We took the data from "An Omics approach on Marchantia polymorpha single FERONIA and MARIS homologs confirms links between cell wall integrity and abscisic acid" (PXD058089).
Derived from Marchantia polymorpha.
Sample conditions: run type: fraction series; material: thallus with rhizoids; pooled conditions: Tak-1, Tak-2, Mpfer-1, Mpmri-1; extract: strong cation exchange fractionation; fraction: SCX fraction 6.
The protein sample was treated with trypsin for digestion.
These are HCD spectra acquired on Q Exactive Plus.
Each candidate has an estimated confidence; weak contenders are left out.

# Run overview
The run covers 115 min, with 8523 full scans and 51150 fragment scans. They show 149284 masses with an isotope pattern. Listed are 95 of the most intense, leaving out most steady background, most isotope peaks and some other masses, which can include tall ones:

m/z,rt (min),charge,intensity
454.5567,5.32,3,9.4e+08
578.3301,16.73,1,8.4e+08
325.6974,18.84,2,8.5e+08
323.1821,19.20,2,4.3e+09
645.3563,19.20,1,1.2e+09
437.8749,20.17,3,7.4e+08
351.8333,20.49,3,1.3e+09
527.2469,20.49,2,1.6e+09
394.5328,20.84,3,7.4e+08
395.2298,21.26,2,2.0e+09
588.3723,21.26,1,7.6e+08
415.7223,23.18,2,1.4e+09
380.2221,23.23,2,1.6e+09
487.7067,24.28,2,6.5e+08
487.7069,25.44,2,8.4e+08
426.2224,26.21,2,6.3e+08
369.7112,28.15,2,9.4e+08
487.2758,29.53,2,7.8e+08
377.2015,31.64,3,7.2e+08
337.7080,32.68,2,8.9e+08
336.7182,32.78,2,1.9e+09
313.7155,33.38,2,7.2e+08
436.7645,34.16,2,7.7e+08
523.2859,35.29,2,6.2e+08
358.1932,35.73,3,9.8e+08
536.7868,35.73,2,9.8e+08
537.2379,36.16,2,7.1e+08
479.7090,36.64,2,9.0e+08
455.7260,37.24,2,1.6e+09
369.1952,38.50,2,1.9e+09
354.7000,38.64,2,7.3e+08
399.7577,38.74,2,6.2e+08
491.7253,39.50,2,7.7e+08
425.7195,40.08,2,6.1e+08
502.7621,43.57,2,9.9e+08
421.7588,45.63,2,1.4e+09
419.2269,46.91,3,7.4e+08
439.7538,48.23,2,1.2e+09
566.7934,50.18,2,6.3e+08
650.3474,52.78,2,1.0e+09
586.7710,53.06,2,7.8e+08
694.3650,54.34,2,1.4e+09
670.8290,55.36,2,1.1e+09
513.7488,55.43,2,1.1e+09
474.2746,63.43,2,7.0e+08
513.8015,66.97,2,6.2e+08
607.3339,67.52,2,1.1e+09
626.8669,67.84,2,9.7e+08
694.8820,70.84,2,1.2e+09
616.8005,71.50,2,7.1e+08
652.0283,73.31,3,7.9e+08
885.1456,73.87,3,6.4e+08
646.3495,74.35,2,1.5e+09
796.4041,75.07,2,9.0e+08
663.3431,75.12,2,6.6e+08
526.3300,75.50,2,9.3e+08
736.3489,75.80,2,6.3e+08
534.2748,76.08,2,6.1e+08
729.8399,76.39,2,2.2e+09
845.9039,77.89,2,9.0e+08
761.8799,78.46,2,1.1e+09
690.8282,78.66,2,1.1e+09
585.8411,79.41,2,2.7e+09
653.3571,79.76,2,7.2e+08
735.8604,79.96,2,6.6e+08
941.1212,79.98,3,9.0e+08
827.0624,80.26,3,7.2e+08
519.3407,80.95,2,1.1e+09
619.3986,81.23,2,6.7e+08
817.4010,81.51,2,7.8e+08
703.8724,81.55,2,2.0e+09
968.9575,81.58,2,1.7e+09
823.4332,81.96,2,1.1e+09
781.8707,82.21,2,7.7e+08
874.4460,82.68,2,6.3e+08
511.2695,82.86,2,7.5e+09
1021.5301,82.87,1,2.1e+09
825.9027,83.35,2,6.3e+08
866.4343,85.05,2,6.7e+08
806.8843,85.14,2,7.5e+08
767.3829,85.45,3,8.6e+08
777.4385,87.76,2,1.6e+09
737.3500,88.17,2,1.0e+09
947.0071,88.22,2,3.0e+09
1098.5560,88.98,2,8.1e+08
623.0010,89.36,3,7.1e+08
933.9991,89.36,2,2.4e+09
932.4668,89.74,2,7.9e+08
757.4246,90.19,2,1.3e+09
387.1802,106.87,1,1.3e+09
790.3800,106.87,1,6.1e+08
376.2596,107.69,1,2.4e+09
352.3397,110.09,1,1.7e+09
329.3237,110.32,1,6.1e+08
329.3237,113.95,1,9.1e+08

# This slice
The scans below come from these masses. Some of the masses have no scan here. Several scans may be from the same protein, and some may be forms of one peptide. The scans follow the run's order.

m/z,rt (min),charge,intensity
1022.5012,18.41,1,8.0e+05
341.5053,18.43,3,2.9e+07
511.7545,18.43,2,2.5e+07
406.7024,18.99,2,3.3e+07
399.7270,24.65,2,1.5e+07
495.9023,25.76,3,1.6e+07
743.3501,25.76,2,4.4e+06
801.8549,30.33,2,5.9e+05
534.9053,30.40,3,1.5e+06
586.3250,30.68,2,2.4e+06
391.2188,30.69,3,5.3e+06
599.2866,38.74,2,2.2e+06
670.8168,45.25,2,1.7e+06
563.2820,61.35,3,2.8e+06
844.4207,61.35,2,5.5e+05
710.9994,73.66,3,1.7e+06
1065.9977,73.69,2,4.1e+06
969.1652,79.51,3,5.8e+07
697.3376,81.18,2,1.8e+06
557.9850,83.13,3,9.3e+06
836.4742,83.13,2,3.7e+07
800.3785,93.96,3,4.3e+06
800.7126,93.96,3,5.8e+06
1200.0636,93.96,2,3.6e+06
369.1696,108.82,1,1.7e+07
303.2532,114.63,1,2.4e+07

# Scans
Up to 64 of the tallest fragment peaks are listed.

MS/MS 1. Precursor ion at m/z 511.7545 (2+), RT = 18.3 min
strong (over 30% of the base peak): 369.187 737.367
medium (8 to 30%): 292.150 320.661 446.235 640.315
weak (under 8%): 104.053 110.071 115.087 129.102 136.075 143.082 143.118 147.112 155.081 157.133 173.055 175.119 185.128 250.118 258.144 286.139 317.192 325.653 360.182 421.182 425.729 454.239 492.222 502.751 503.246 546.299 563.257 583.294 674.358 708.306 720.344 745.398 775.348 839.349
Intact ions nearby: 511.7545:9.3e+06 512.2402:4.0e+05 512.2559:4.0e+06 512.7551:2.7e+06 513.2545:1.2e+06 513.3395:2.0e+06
Peptide matches:
#1 DGLPGHEAAR (prob. 0.99)
Peaks accounted for: {"Imm-H": 110.071, "int. AA-CO": 115.087, "int. AA": 143.082, "int. PG": 155.081, "b2": 173.055, "y1": 175.119, "a3": 258.144, "b3": 286.139, "y5²⁺": 292.150, "y3": 317.192, "y6²⁺": 320.661, "y7-H2O²⁺": 360.182, "y7²⁺": 369.187, "int. PGHE": 421.182, "y8²⁺": 425.729, "y4": 446.235, "y9²⁺": 454.239, "int. PGHEA": 492.222, "prec-H2O²⁺": 502.751, "int. PGHEAA": 563.257, "y5": 583.294, "y6": 640.315, "y7-NH3": 720.344, "y7": 737.367}

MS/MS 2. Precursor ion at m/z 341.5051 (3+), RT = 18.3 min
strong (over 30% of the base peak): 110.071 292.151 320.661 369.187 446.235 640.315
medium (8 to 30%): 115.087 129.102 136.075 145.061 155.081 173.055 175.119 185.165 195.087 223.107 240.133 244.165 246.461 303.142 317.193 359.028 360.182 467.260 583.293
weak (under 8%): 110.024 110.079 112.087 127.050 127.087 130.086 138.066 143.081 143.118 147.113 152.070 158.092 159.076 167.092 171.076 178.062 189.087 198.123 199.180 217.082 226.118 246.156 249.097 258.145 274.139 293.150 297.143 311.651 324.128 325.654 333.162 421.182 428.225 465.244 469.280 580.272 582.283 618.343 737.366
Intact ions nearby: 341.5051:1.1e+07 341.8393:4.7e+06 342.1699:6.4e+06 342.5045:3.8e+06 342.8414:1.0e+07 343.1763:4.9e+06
Same neutral mass as scan 1, at another charge and at about the same time. Shared peaks include scan 1's y3, y4, y5, y5²⁺, y6, y6²⁺, y7 and y7²⁺.
Peptide matches:
#1 DGLPGHEAAR (prob. 0.99)
Peaks accounted for: {"Imm-H": 110.071, "Imm-R-NH3": 112.087, "int. AA-CO": 115.087, "int. PG-CO": 127.087, "int. AA": 143.081, "a2": 145.061, "int. PG": 155.081, "y1-NH3": 158.092, "int. GH-CO": 167.092, "b2": 173.055, "y1": 175.119, "int. GH": 195.087, "y2": 246.156, "y7³⁺": 246.461, "a3": 258.145, "y5²⁺": 292.151, "y3": 317.193, "y6²⁺": 320.661, "int. GHE": 324.128, "y7-H2O²⁺": 360.182, "y7²⁺": 369.187, "int. PGHE": 421.182, "y4-H2O": 428.225, "y4": 446.235, "y5": 583.293, "y6": 640.315, "y7": 737.366}

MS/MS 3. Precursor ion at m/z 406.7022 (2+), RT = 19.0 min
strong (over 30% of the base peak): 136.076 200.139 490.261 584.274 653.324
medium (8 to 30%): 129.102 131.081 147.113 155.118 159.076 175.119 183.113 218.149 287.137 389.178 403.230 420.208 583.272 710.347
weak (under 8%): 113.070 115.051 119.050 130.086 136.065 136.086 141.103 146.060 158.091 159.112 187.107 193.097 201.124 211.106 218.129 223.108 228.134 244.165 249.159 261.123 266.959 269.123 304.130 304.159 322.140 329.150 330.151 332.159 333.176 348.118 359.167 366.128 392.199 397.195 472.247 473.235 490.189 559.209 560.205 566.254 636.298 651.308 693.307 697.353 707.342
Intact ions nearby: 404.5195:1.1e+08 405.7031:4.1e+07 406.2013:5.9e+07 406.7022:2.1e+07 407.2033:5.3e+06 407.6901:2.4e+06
Peptide matches:
#1 TGYSVER at M+1 (prob. 0.99)
Peaks accounted for: {"a2": 131.081, "Imm-Y": 136.076, "y1-NH3": 158.091, "b2": 159.076, "int. SV-CO": 159.112, "y1": 175.119, "int. SV": 187.107, "y2-NH3": 287.137, "b3-H2O": 304.130, "y2": 304.159, "b3": 322.140, "prec-H2O²⁺": 397.195, "y3": 403.230, "y4-H2O": 472.247, "y4-NH3": 473.235, "y4": 490.261, "y5-NH3": 636.298, "y5": 653.324, "y6": 710.347}

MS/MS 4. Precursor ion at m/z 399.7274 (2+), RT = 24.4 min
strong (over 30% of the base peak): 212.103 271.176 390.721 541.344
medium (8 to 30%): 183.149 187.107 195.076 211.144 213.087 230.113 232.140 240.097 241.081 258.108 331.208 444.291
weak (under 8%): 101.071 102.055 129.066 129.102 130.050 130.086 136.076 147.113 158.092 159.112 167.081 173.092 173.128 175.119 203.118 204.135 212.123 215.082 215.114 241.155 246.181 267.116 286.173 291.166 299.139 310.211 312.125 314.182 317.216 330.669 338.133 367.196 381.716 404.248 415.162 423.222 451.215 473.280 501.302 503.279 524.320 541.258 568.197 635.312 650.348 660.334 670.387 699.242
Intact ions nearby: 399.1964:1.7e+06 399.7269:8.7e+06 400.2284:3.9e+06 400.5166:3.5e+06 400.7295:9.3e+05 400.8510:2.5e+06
Peptide matches:
#1 QEPLVGR (prob. 0.99)
Peaks accounted for: {"a1": 101.071, "Imm-E": 102.055, "y1-NH3": 158.092, "y1": 175.119, "int. PL-CO": 183.149, "int. PL": 211.144, "y2-NH3": 215.114, "a2": 230.113, "y2": 232.140, "b2-H2O": 240.097, "b2-NH3": 241.081, "b2": 258.108, "y5²⁺": 271.176, "int. PLV": 310.211, "y3-NH3": 314.182, "y3": 331.208, "b3-NH3": 338.133, "prec-H2O²⁺": 390.721, "y4": 444.291, "b4-NH3": 451.215, "y5-NH3": 524.320, "y5": 541.344, "y6": 670.387}

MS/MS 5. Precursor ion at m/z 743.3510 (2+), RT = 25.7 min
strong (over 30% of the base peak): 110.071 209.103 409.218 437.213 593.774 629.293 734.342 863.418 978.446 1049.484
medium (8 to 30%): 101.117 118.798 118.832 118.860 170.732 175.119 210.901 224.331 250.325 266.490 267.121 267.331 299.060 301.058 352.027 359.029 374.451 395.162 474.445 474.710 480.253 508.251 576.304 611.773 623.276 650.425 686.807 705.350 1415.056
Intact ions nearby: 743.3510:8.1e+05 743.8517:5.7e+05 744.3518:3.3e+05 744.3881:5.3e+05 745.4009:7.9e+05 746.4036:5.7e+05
Peptide matches:
#1 LDAHAN[Deamidated]GTESGVASR (prob. 0.99)
Peaks accounted for: {"Imm-H": 110.071, "y1": 175.119, "int. AH": 209.103, "a4": 409.218, "b4": 437.213, "a5": 480.253, "b5": 508.251, "y6": 576.304, "y12²⁺": 593.774, "b6": 623.276, "y13²⁺": 629.293, "y14²⁺": 686.807, "y7": 705.350, "prec-H2O²⁺": 734.342, "y9": 863.418, "y10": 978.446, "y11": 1049.484}

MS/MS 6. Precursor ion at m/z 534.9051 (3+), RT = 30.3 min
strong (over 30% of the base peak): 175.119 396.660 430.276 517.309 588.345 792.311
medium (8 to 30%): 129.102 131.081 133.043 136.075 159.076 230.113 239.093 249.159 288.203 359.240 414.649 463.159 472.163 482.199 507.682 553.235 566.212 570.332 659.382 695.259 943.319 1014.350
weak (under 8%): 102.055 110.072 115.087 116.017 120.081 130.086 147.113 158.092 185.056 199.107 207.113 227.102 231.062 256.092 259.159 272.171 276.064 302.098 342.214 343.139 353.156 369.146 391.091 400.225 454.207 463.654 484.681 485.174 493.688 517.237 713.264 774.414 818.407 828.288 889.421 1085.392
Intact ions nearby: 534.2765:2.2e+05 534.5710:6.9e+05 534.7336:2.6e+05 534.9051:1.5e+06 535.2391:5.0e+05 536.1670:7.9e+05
Peptide matches:
#1 TNHEAC[Carbamidomethyl]DDAASAALR at M+1 (prob. 0.99)
Peaks accounted for: {"Imm-E": 102.055, "Imm-H": 110.072, "int. AS-CO": 131.081, "Imm-C(cam)": 133.043, "y1-NH3": 158.092, "int. AS": 159.076, "y1": 175.119, "int. AAS": 230.113, "int. DD": 231.062, "y5²⁺": 259.159, "int. C[Carbamidomethyl]D": 276.064, "y2": 288.203, "int. DDA": 302.098, "y3-NH3": 342.214, "b3": 353.156, "y3": 359.240, "int. C[Carbamidomethyl]DD": 391.091, "b7²⁺": 414.649, "y4": 430.276, "b8-H2O²⁺": 463.159, "b8-NH3²⁺": 463.654, "b8²⁺": 472.163, "b4": 482.199, "b9²⁺": 507.682, "y5": 517.309, "b5": 553.235, "y6-H2O": 570.332, "y6": 588.345, "y7": 659.382, "b6-H2O": 695.259, "b6": 713.264, "y8": 774.414, "b7": 828.288, "b8": 943.319, "b9": 1014.350, "b10": 1085.392}

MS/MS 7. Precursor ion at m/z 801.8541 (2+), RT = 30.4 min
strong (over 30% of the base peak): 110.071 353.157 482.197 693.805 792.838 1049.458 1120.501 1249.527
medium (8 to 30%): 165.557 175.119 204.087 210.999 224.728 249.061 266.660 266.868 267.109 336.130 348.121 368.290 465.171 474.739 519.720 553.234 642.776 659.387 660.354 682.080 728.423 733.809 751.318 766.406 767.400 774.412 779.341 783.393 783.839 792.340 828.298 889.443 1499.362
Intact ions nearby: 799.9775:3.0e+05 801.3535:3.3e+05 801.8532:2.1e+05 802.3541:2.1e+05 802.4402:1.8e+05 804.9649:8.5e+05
Peptide matches:
#1 TNHEAC[Carbamidomethyl]DDAASAALR at M+1 (prob. 0.99)
Peaks accounted for: {"Imm-H": 110.071, "y1": 175.119, "int. HE": 267.109, "b3-NH3": 336.130, "b3": 353.157, "b4-NH3": 465.171, "b4": 482.197, "b5": 553.234, "y7": 659.387, "y13²⁺": 693.805, "y8": 774.412, "prec-H2O²⁺": 792.340, "prec-NH3²⁺": 792.838, "b7": 828.298, "y9": 889.443, "y10": 1049.458, "y11": 1120.501, "y12": 1249.527}

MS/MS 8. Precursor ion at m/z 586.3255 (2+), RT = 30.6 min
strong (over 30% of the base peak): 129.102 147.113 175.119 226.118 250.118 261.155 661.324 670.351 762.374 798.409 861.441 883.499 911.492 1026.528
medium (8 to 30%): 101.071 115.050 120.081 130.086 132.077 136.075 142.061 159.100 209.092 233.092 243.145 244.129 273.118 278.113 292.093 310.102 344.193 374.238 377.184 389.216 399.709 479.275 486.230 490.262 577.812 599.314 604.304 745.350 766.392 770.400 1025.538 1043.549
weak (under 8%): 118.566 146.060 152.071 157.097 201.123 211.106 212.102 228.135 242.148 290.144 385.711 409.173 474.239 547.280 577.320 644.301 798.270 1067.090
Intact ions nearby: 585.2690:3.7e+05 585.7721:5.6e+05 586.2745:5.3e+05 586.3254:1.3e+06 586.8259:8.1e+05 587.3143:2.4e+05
Peptide matches:
#1 VDRDLAQINK (prob. 0.99)
Peaks accounted for: {"Imm-Q": 101.071, "y1-H2O": 129.102, "y1-NH3": 130.086, "y1": 147.113, "y2-H2O": 243.145, "y2-NH3": 244.129, "y2": 261.155, "y3": 374.238, "b7²⁺": 399.709, "y8²⁺": 479.275, "b4": 486.230, "prec-H2O²⁺": 577.320, "prec-NH3²⁺": 577.812, "b5": 599.314, "b6": 670.351, "b7": 798.409, "a8": 883.499, "b8": 911.492, "b9": 1025.538}

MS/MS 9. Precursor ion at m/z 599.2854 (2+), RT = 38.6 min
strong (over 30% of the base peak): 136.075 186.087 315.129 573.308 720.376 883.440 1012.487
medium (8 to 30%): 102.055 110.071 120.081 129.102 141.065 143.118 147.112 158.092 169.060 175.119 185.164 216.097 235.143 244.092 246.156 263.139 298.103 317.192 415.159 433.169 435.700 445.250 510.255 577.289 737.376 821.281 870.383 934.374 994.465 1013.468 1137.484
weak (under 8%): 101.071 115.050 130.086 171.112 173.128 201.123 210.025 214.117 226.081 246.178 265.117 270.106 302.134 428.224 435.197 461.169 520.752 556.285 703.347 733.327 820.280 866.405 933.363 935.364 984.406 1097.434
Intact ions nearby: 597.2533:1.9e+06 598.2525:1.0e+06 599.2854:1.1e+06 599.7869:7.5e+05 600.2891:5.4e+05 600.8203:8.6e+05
Peptide matches:
#1 ANEYFQQAAR (prob. 0.99)
Peaks accounted for: {"Imm-Q": 101.071, "Imm-E": 102.055, "Imm-F": 120.081, "Imm-Y": 136.075, "a2": 158.092, "b2-NH3": 169.060, "y1": 175.119, "b2": 186.087, "int. NE-CO": 216.097, "int. NE-H2O": 226.081, "int. NE": 244.092, "y2": 246.156, "b3-NH3": 298.103, "b3": 315.129, "y3": 317.192, "y4-NH3": 428.224, "y4": 445.250, "b4-NH3": 461.169, "y5-NH3": 556.285, "y5": 573.308, "y6-NH3": 703.347, "y6": 720.376, "y7": 883.440, "y8-H2O": 994.465, "y8": 1012.487}

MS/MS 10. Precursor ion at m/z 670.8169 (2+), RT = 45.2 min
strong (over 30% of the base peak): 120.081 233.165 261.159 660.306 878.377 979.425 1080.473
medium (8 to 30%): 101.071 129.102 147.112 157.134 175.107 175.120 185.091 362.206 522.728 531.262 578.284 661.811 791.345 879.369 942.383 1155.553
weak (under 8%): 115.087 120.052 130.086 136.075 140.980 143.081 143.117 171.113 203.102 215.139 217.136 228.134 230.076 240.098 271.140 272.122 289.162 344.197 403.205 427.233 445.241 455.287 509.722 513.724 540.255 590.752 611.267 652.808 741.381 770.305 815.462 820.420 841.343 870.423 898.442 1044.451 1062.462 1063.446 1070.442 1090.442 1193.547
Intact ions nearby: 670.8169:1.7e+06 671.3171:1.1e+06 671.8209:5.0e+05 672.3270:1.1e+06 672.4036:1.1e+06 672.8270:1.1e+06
Peptide matches:
#1 FLTTSMEQNNR (prob. 0.99)
Peaks accounted for: {"Imm-Q": 101.071, "Imm-F": 120.081, "int. TT-CO": 175.107, "y1": 175.120, "int. TT-H2O": 185.091, "int. TT": 203.102, "int. LT": 215.139, "a2": 233.165, "b2": 261.159, "y2": 289.162, "b3-H2O": 344.197, "b3": 362.206, "y3": 403.205, "b4-H2O": 445.241, "y4": 531.262, "y5": 660.306, "prec-H2O²⁺": 661.811, "y6": 791.345, "y7": 878.377, "y8": 979.425, "y9-H2O": 1062.462, "y9-NH3": 1063.446, "y9": 1080.473, "y10": 1193.547}

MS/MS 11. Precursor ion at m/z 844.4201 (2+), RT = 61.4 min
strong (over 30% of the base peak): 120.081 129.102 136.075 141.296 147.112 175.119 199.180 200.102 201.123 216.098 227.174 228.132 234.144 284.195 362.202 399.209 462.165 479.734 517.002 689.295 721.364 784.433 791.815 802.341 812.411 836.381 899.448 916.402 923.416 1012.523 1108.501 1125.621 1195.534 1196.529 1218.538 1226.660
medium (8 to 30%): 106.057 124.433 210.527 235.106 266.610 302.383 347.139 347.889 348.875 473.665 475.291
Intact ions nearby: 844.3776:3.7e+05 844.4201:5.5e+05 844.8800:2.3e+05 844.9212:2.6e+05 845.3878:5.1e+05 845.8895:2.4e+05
Peptide matches:
#1 AGAM[Oxidation]DTLLDTAHLQSK (prob. 0.99)
Peaks accounted for: {"y1-H2O": 129.102, "y1": 147.112, "b3": 200.102, "y2": 234.144, "b4": 347.139, "y3": 362.202, "b5": 462.165, "y4": 475.291, "y7": 784.433, "prec-CH4SO²⁺": 812.411, "y8": 899.448, "y9": 1012.523, "y10": 1125.621, "b12-H2O": 1195.534, "b12-H2O 13C": 1196.529, "y11": 1226.660}

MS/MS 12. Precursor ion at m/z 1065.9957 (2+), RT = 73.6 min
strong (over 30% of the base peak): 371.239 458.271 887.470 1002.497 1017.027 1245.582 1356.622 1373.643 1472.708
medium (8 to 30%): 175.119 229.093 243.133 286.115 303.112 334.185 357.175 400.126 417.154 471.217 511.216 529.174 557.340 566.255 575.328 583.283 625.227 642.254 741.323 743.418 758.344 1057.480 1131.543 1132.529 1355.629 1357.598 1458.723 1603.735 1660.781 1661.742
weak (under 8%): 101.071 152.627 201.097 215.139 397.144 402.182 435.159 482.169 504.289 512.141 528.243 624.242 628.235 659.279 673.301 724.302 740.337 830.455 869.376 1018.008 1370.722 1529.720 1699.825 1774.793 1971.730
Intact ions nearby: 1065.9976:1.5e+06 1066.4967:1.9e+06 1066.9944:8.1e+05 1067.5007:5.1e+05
Peptide matches:
#1 LENNGMVQNEDGSWVSPVR (prob. 0.99)
Peaks accounted for: {"Imm-Q": 101.071, "y1": 175.119, "int. NN-CO": 201.097, "a2": 215.139, "int. NN": 229.093, "b2": 243.133, "int. NNG": 286.115, "int. NGM": 303.112, "b3": 357.175, "y3": 371.239, "int. NGMV": 402.182, "int. NNGM": 417.154, "y4": 458.271, "b4": 471.217, "b5-NH3": 511.216, "b5": 528.243, "y5": 557.340, "b6-NH3": 642.254, "b6": 659.279, "b7-H2O": 740.337, "b7-NH3": 741.323, "y6": 743.418, "b7": 758.344, "y7": 830.455, "b8-NH3": 869.376, "y8": 887.470, "y9": 1002.497, "prec-NH3²⁺": 1057.480, "y10": 1131.543, "y11": 1245.582, "y12-H2O": 1355.629, "y12-NH3": 1356.622, "y12": 1373.643, "y13": 1472.708, "y14": 1603.735, "y15": 1660.781}

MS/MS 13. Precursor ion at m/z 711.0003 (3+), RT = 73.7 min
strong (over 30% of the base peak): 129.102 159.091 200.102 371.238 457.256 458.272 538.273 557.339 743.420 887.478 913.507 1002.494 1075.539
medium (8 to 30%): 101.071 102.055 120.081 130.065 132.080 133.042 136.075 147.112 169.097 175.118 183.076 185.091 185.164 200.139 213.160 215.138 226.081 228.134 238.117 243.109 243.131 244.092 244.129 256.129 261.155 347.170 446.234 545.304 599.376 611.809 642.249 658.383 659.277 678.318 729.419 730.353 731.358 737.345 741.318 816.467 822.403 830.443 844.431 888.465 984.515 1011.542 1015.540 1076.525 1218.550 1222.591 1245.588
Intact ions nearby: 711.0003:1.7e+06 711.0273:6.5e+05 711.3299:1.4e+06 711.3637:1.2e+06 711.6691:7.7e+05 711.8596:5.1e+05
Same neutral mass as scan 12, at another charge and at about the same time. Recurring here: scan 12's y3, y4, y5, y6, y7, y8, y9 and y11.
Peptide matches:
#1 LENNGMVQNEDGSWVSPVR (prob. 0.99)
Peaks accounted for: {"Imm-Q": 101.071, "Imm-E": 102.055, "Imm-W": 159.091, "y1": 175.118, "a2": 215.138, "b2": 243.131, "y3": 371.238, "y4": 458.272, "y5": 557.339, "b6-NH3": 642.249, "b6": 659.277, "y12-H2O²⁺": 678.318, "b7-NH3": 741.318, "y6": 743.420, "y7": 830.443, "y8": 887.478, "y9": 1002.494, "y11": 1245.588}

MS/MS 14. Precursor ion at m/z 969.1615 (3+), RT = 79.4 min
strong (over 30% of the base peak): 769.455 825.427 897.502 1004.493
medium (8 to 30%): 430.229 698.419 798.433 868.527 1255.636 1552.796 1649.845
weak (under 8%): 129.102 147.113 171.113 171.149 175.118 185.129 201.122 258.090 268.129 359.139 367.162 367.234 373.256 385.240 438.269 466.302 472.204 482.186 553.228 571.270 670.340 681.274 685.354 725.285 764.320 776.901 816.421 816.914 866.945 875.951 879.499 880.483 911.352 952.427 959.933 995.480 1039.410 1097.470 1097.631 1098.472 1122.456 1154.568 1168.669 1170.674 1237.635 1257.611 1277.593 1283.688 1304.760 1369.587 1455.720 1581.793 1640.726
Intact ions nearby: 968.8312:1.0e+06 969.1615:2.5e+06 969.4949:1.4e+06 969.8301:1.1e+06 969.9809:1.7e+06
Peptide matches:
#1 VKVDQDLVPC[Carbamidomethyl]TPPGDDAQTVAPVEVVR at M+1 (prob. 0.99)
Peaks accounted for: {"int. VA": 171.113, "y1": 175.118, "int. TV": 201.122, "int. PC[Carbamidomethyl]": 258.090, "int. PC[Carbamidomethyl]T": 359.139, "int. PPGD": 367.162, "int. VAPV": 367.234, "y3": 373.256, "int. DQDL": 472.204, "int. PPGDD": 482.186, "int. PPGDDA": 553.228, "b6": 685.354, "y6": 698.419, "y7": 769.455, "y15²⁺": 776.901, "b7": 798.433, "y16-H2O²⁺": 816.421, "y16-NH3²⁺": 816.914, "y16²⁺": 825.427, "y17-H2O²⁺": 866.945, "y8": 868.527, "y17²⁺": 875.951, "b8-H2O": 879.499, "b8-NH3": 880.483, "b8": 897.502, "y19-H2O²⁺": 995.480, "y19²⁺": 1004.493, "y10": 1097.631, "y11": 1168.669, "b11": 1255.636, "b24-H2O²⁺": 1257.611, "y12": 1283.688, "y15": 1552.796, "y16": 1649.845}

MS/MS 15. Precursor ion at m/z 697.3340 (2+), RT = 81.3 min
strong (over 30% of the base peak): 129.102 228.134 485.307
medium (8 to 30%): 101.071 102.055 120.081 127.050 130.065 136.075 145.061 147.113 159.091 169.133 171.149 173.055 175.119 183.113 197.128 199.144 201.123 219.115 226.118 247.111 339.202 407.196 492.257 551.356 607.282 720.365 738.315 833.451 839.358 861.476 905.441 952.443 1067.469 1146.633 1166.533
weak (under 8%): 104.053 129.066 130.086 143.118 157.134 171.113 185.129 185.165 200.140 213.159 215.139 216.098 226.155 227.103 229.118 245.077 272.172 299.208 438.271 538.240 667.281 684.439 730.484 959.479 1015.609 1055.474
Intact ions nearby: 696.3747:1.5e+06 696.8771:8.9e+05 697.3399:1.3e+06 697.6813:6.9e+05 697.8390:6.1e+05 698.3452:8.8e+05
Peptide matches:
#1 AGVVDITAEMMEK (prob. 0.90)
Peaks accounted for: {"a2": 101.071, "Imm-E": 102.055, "Imm-M": 104.053, "b2": 129.066, "y1-H2O": 129.102, "y1-NH3": 130.086, "y1": 147.113, "a3": 200.140, "b3": 228.134, "y3": 407.196, "y4": 538.240, "y5": 667.281, "y6": 738.315, "y7": 839.358, "y8": 952.443, "y9": 1067.469, "y10": 1166.533}

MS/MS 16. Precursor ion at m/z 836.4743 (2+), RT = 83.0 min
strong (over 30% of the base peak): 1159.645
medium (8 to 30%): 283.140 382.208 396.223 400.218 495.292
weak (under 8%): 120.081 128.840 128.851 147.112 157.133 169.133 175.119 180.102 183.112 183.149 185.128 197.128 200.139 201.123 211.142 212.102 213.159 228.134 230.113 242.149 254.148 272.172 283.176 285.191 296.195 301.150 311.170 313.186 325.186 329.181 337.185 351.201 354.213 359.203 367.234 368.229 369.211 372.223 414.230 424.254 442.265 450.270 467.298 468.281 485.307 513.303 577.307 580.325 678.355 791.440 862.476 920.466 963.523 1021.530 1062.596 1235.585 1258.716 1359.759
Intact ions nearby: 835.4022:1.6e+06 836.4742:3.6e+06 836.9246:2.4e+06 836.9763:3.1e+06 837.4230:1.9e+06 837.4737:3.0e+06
Peptide matches:
#1 IAGATVPVTAITFASPR (prob. 0.99)
Peaks accounted for: {"Imm-F": 120.081, "a2": 157.133, "int. VP-CO": 169.133, "y1": 175.119, "int. TV-H2O": 183.112, "b2": 185.128, "int. VP": 197.128, "int. TV": 201.123, "int. GAT-H2O": 212.102, "int. GAT": 230.113, "b3": 242.149, "y2": 272.172, "a4": 285.191, "int. VPV": 296.195, "int. AGAT": 301.150, "b4": 313.186, "int. GATV": 329.181, "y3": 359.203, "int. ATVP": 369.211, "b5-H2O": 396.223, "b5": 414.230, "a6": 485.307, "b6-H2O": 495.292, "b6": 513.303, "y5": 577.307, "y11²⁺": 580.325, "y6": 678.355, "y7": 791.440, "y8": 862.476, "y9": 963.523, "y10": 1062.596, "y11": 1159.645, "y12": 1258.716, "y13": 1359.759}

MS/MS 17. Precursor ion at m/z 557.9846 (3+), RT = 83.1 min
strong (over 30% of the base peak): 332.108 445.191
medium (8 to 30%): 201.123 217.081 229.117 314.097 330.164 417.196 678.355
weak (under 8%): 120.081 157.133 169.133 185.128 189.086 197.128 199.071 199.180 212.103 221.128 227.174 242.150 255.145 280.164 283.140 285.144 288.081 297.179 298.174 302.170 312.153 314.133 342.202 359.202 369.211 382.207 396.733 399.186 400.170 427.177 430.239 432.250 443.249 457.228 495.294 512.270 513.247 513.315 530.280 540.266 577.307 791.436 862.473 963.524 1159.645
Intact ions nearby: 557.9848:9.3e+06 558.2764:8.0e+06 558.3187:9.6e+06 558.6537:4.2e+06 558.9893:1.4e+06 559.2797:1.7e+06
The same neutral mass as scan 16, in a different charge state and at about the same time. Shared peaks include scan 16's b3, y3, y5, y6, y7, y8, y9 and y11.
Peptide matches:
#1 IAGATVPVTAITFASPR (prob. 0.90)
Peaks accounted for: {"Imm-F": 120.081, "a2": 157.133, "b2": 185.128, "b3": 242.150, "y2-NH3": 255.145, "y3": 359.202, "y4": 430.239, "b6-H2O": 495.294, "y5": 577.307, "y6": 678.355, "y7": 791.436, "y8": 862.473, "y9": 963.524, "y11": 1159.645}

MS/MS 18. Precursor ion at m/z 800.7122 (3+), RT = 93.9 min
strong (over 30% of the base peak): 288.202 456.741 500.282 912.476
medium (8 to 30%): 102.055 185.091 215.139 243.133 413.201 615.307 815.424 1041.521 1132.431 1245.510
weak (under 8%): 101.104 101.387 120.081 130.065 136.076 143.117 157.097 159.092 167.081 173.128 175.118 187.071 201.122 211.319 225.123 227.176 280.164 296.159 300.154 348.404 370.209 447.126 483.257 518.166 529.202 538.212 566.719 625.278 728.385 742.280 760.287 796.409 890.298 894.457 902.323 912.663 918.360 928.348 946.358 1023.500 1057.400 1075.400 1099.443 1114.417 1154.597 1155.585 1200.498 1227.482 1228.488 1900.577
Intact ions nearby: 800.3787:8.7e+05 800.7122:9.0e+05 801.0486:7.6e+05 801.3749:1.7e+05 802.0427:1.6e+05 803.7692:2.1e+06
Peptide matches:
#1 ELAGC[Carbamidomethyl]NDWEGLLEPSLDPDLR at M+1 (prob. 0.99)
Peaks accounted for: {"a1": 102.055, "int. PS-CO": 157.097, "Imm-W": 159.092, "int. PS-H2O": 167.081, "int. SL-CO": 173.128, "y1": 175.118, "int. PS": 185.091, "int. EG": 187.071, "int. SL": 201.122, "a2": 215.139, "b2-H2O": 225.123, "int. LL": 227.176, "b2": 243.133, "y2": 288.202, "b3-H2O": 296.159, "int. EGL": 300.154, "int. PSLD": 413.201, "int. GC[Carbamidomethyl]ND": 447.126, "y8²⁺": 456.741, "y4-NH3": 483.257, "y4": 500.282, "y5": 615.307, "int. PSLDPD": 625.278, "y6": 728.385, "b7-H2O": 742.280, "b7": 760.287, "y7": 815.424, "y8-H2O": 894.457, "y8": 912.476, "b8-H2O": 928.348, "b8": 946.358, "y9-H2O": 1023.500, "y9": 1041.521, "b9-H2O": 1057.400, "b9": 1075.400, "b10-H2O": 1114.417, "b10": 1132.431, "y10": 1154.597, "b11-NH3": 1228.488, "b11": 1245.510}

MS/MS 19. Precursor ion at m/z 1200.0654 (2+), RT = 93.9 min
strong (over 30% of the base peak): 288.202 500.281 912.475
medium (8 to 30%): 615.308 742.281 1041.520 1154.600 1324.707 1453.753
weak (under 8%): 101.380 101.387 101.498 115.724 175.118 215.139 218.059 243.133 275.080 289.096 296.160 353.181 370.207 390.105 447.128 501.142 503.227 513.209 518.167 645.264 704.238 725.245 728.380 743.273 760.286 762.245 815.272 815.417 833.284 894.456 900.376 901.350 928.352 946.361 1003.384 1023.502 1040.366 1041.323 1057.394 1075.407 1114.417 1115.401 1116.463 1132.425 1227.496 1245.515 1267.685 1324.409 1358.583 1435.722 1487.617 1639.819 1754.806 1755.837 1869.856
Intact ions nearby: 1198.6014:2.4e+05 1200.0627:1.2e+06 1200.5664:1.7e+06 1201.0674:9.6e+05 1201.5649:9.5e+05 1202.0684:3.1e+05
Peptide matches:
#1 ELAGC[Carbamidomethyl]NDWEGLLEPSLDPDLR (prob. 0.99)
Peaks accounted for: {"y1": 175.118, "a2": 215.139, "int. GC[Carbamidomethyl]": 218.059, "b2": 243.133, "int. C[Carbamidomethyl]N": 275.080, "y2": 288.202, "int. AGC[Carbamidomethyl]": 289.096, "b3-H2O": 296.160, "b4-H2O": 353.181, "int. C[Carbamidomethyl]ND": 390.105, "int. GC[Carbamidomethyl]ND": 447.128, "y4": 500.281, "b5-H2O": 513.209, "y5": 615.308, "b6": 645.264, "b7-H2O": 742.281, "b7": 760.286, "y7": 815.417, "y8-H2O": 894.456, "y8": 912.475, "b8-H2O": 928.352, "b8": 946.361, "y9-H2O": 1023.502, "y9": 1041.520, "b9-H2O": 1057.394, "b9": 1075.407, "b10-H2O": 1114.417, "b10-NH3": 1115.401, "b10": 1132.425, "y10": 1154.600, "b11-H2O": 1227.496, "b11": 1245.515, "y11": 1267.685, "y12": 1324.707, "y13": 1453.753, "y14": 1639.819}

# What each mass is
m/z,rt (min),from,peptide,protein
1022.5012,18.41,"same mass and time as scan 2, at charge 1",DGLPGHEAAR,Phospholipase A1 (A0A176W5H7)
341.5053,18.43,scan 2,DGLPGHEAAR,Phospholipase A1 (A0A176W5H7)
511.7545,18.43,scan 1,DGLPGHEAAR,Phospholipase A1 (A0A176W5H7)
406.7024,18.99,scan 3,TGYSVER at M+1,Phospholipase A1 (A0A176W5H7)
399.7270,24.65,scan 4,QEPLVGR,Phospholipase A1 (A0A176W5H7)
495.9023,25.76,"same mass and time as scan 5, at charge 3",LDAHAN[Deamidated]GTESGVASR,Phospholipase A1 (A0A176W5H7)
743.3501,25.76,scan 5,LDAHAN[Deamidated]GTESGVASR,Phospholipase A1 (A0A176W5H7)
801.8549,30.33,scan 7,TNHEAC[Carbamidomethyl]DDAASAALR at M+1,Armadillo repeat-containing domain-containing protein (A0A176VLV8)
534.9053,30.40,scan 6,TNHEAC[Carbamidomethyl]DDAASAALR at M+1,Armadillo repeat-containing domain-containing protein (A0A176VLV8)
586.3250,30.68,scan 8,VDRDLAQINK,Phospholipase A1 (A0A176W5H7)
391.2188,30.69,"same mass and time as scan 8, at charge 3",VDRDLAQINK,Phospholipase A1 (A0A176W5H7)
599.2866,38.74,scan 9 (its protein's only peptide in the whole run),ANEYFQQAAR,Mitochondrial import receptor subunit TOM20 (A0A176VL76) (rests on one peptide)
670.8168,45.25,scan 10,FLTTSMEQNNR,Armadillo repeat-containing domain-containing protein (A0A176VLV8)
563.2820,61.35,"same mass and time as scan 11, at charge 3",AGAM[Oxidation]DTLLDTAHLQSK,Armadillo repeat-containing domain-containing protein (A0A176VLV8)
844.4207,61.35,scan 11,AGAM[Oxidation]DTLLDTAHLQSK,Armadillo repeat-containing domain-containing protein (A0A176VLV8)
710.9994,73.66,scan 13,LENNGMVQNEDGSWVSPVR,Phospholipase A1 (A0A176W5H7)
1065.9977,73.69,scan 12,LENNGMVQNEDGSWVSPVR,Phospholipase A1 (A0A176W5H7)
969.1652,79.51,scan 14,VKVDQDLVPC[Carbamidomethyl]TPPGDDAQTVAPVEVVR at M+1,Phospholipase A1 (A0A176W5H7)
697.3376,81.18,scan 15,AGVVDITAEMMEK,Armadillo repeat-containing domain-containing protein (A0A176VLV8)
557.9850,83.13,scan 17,IAGATVPVTAITFASPR,Phospholipase A1 (A0A176W5H7)
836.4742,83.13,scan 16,IAGATVPVTAITFASPR,Phospholipase A1 (A0A176W5H7)
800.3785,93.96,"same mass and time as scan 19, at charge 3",ELAGC[Carbamidomethyl]NDWEGLLEPSLDPDLR,Phospholipase A1 (A0A176W5H7)
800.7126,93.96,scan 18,ELAGC[Carbamidomethyl]NDWEGLLEPSLDPDLR at M+1,Phospholipase A1 (A0A176W5H7)
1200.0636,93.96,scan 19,ELAGC[Carbamidomethyl]NDWEGLLEPSLDPDLR,Phospholipase A1 (A0A176W5H7)
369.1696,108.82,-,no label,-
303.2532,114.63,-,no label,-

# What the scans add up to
- Scans 1, 2, 3, 4, 5, 8, 12, 13, 14, 16, 17, 18 and 19: 9 peptides of Phospholipase A1 (AXG93_223s1230, A0A176W5H7). These scans cover residues 149-163, 166-186, 231-237, 301-317, 390-406, 426-452, 554-563 and 583-601 of its 612 residues.
- Scans 6, 7, 10, 11 and 15: 4 peptides of Armadillo repeat-containing domain-containing protein (AXG93_154s2120, A0A176VLV8). These scans cover residues 278-293, 330-340, 410-422 and 465-479 of its 488 residues.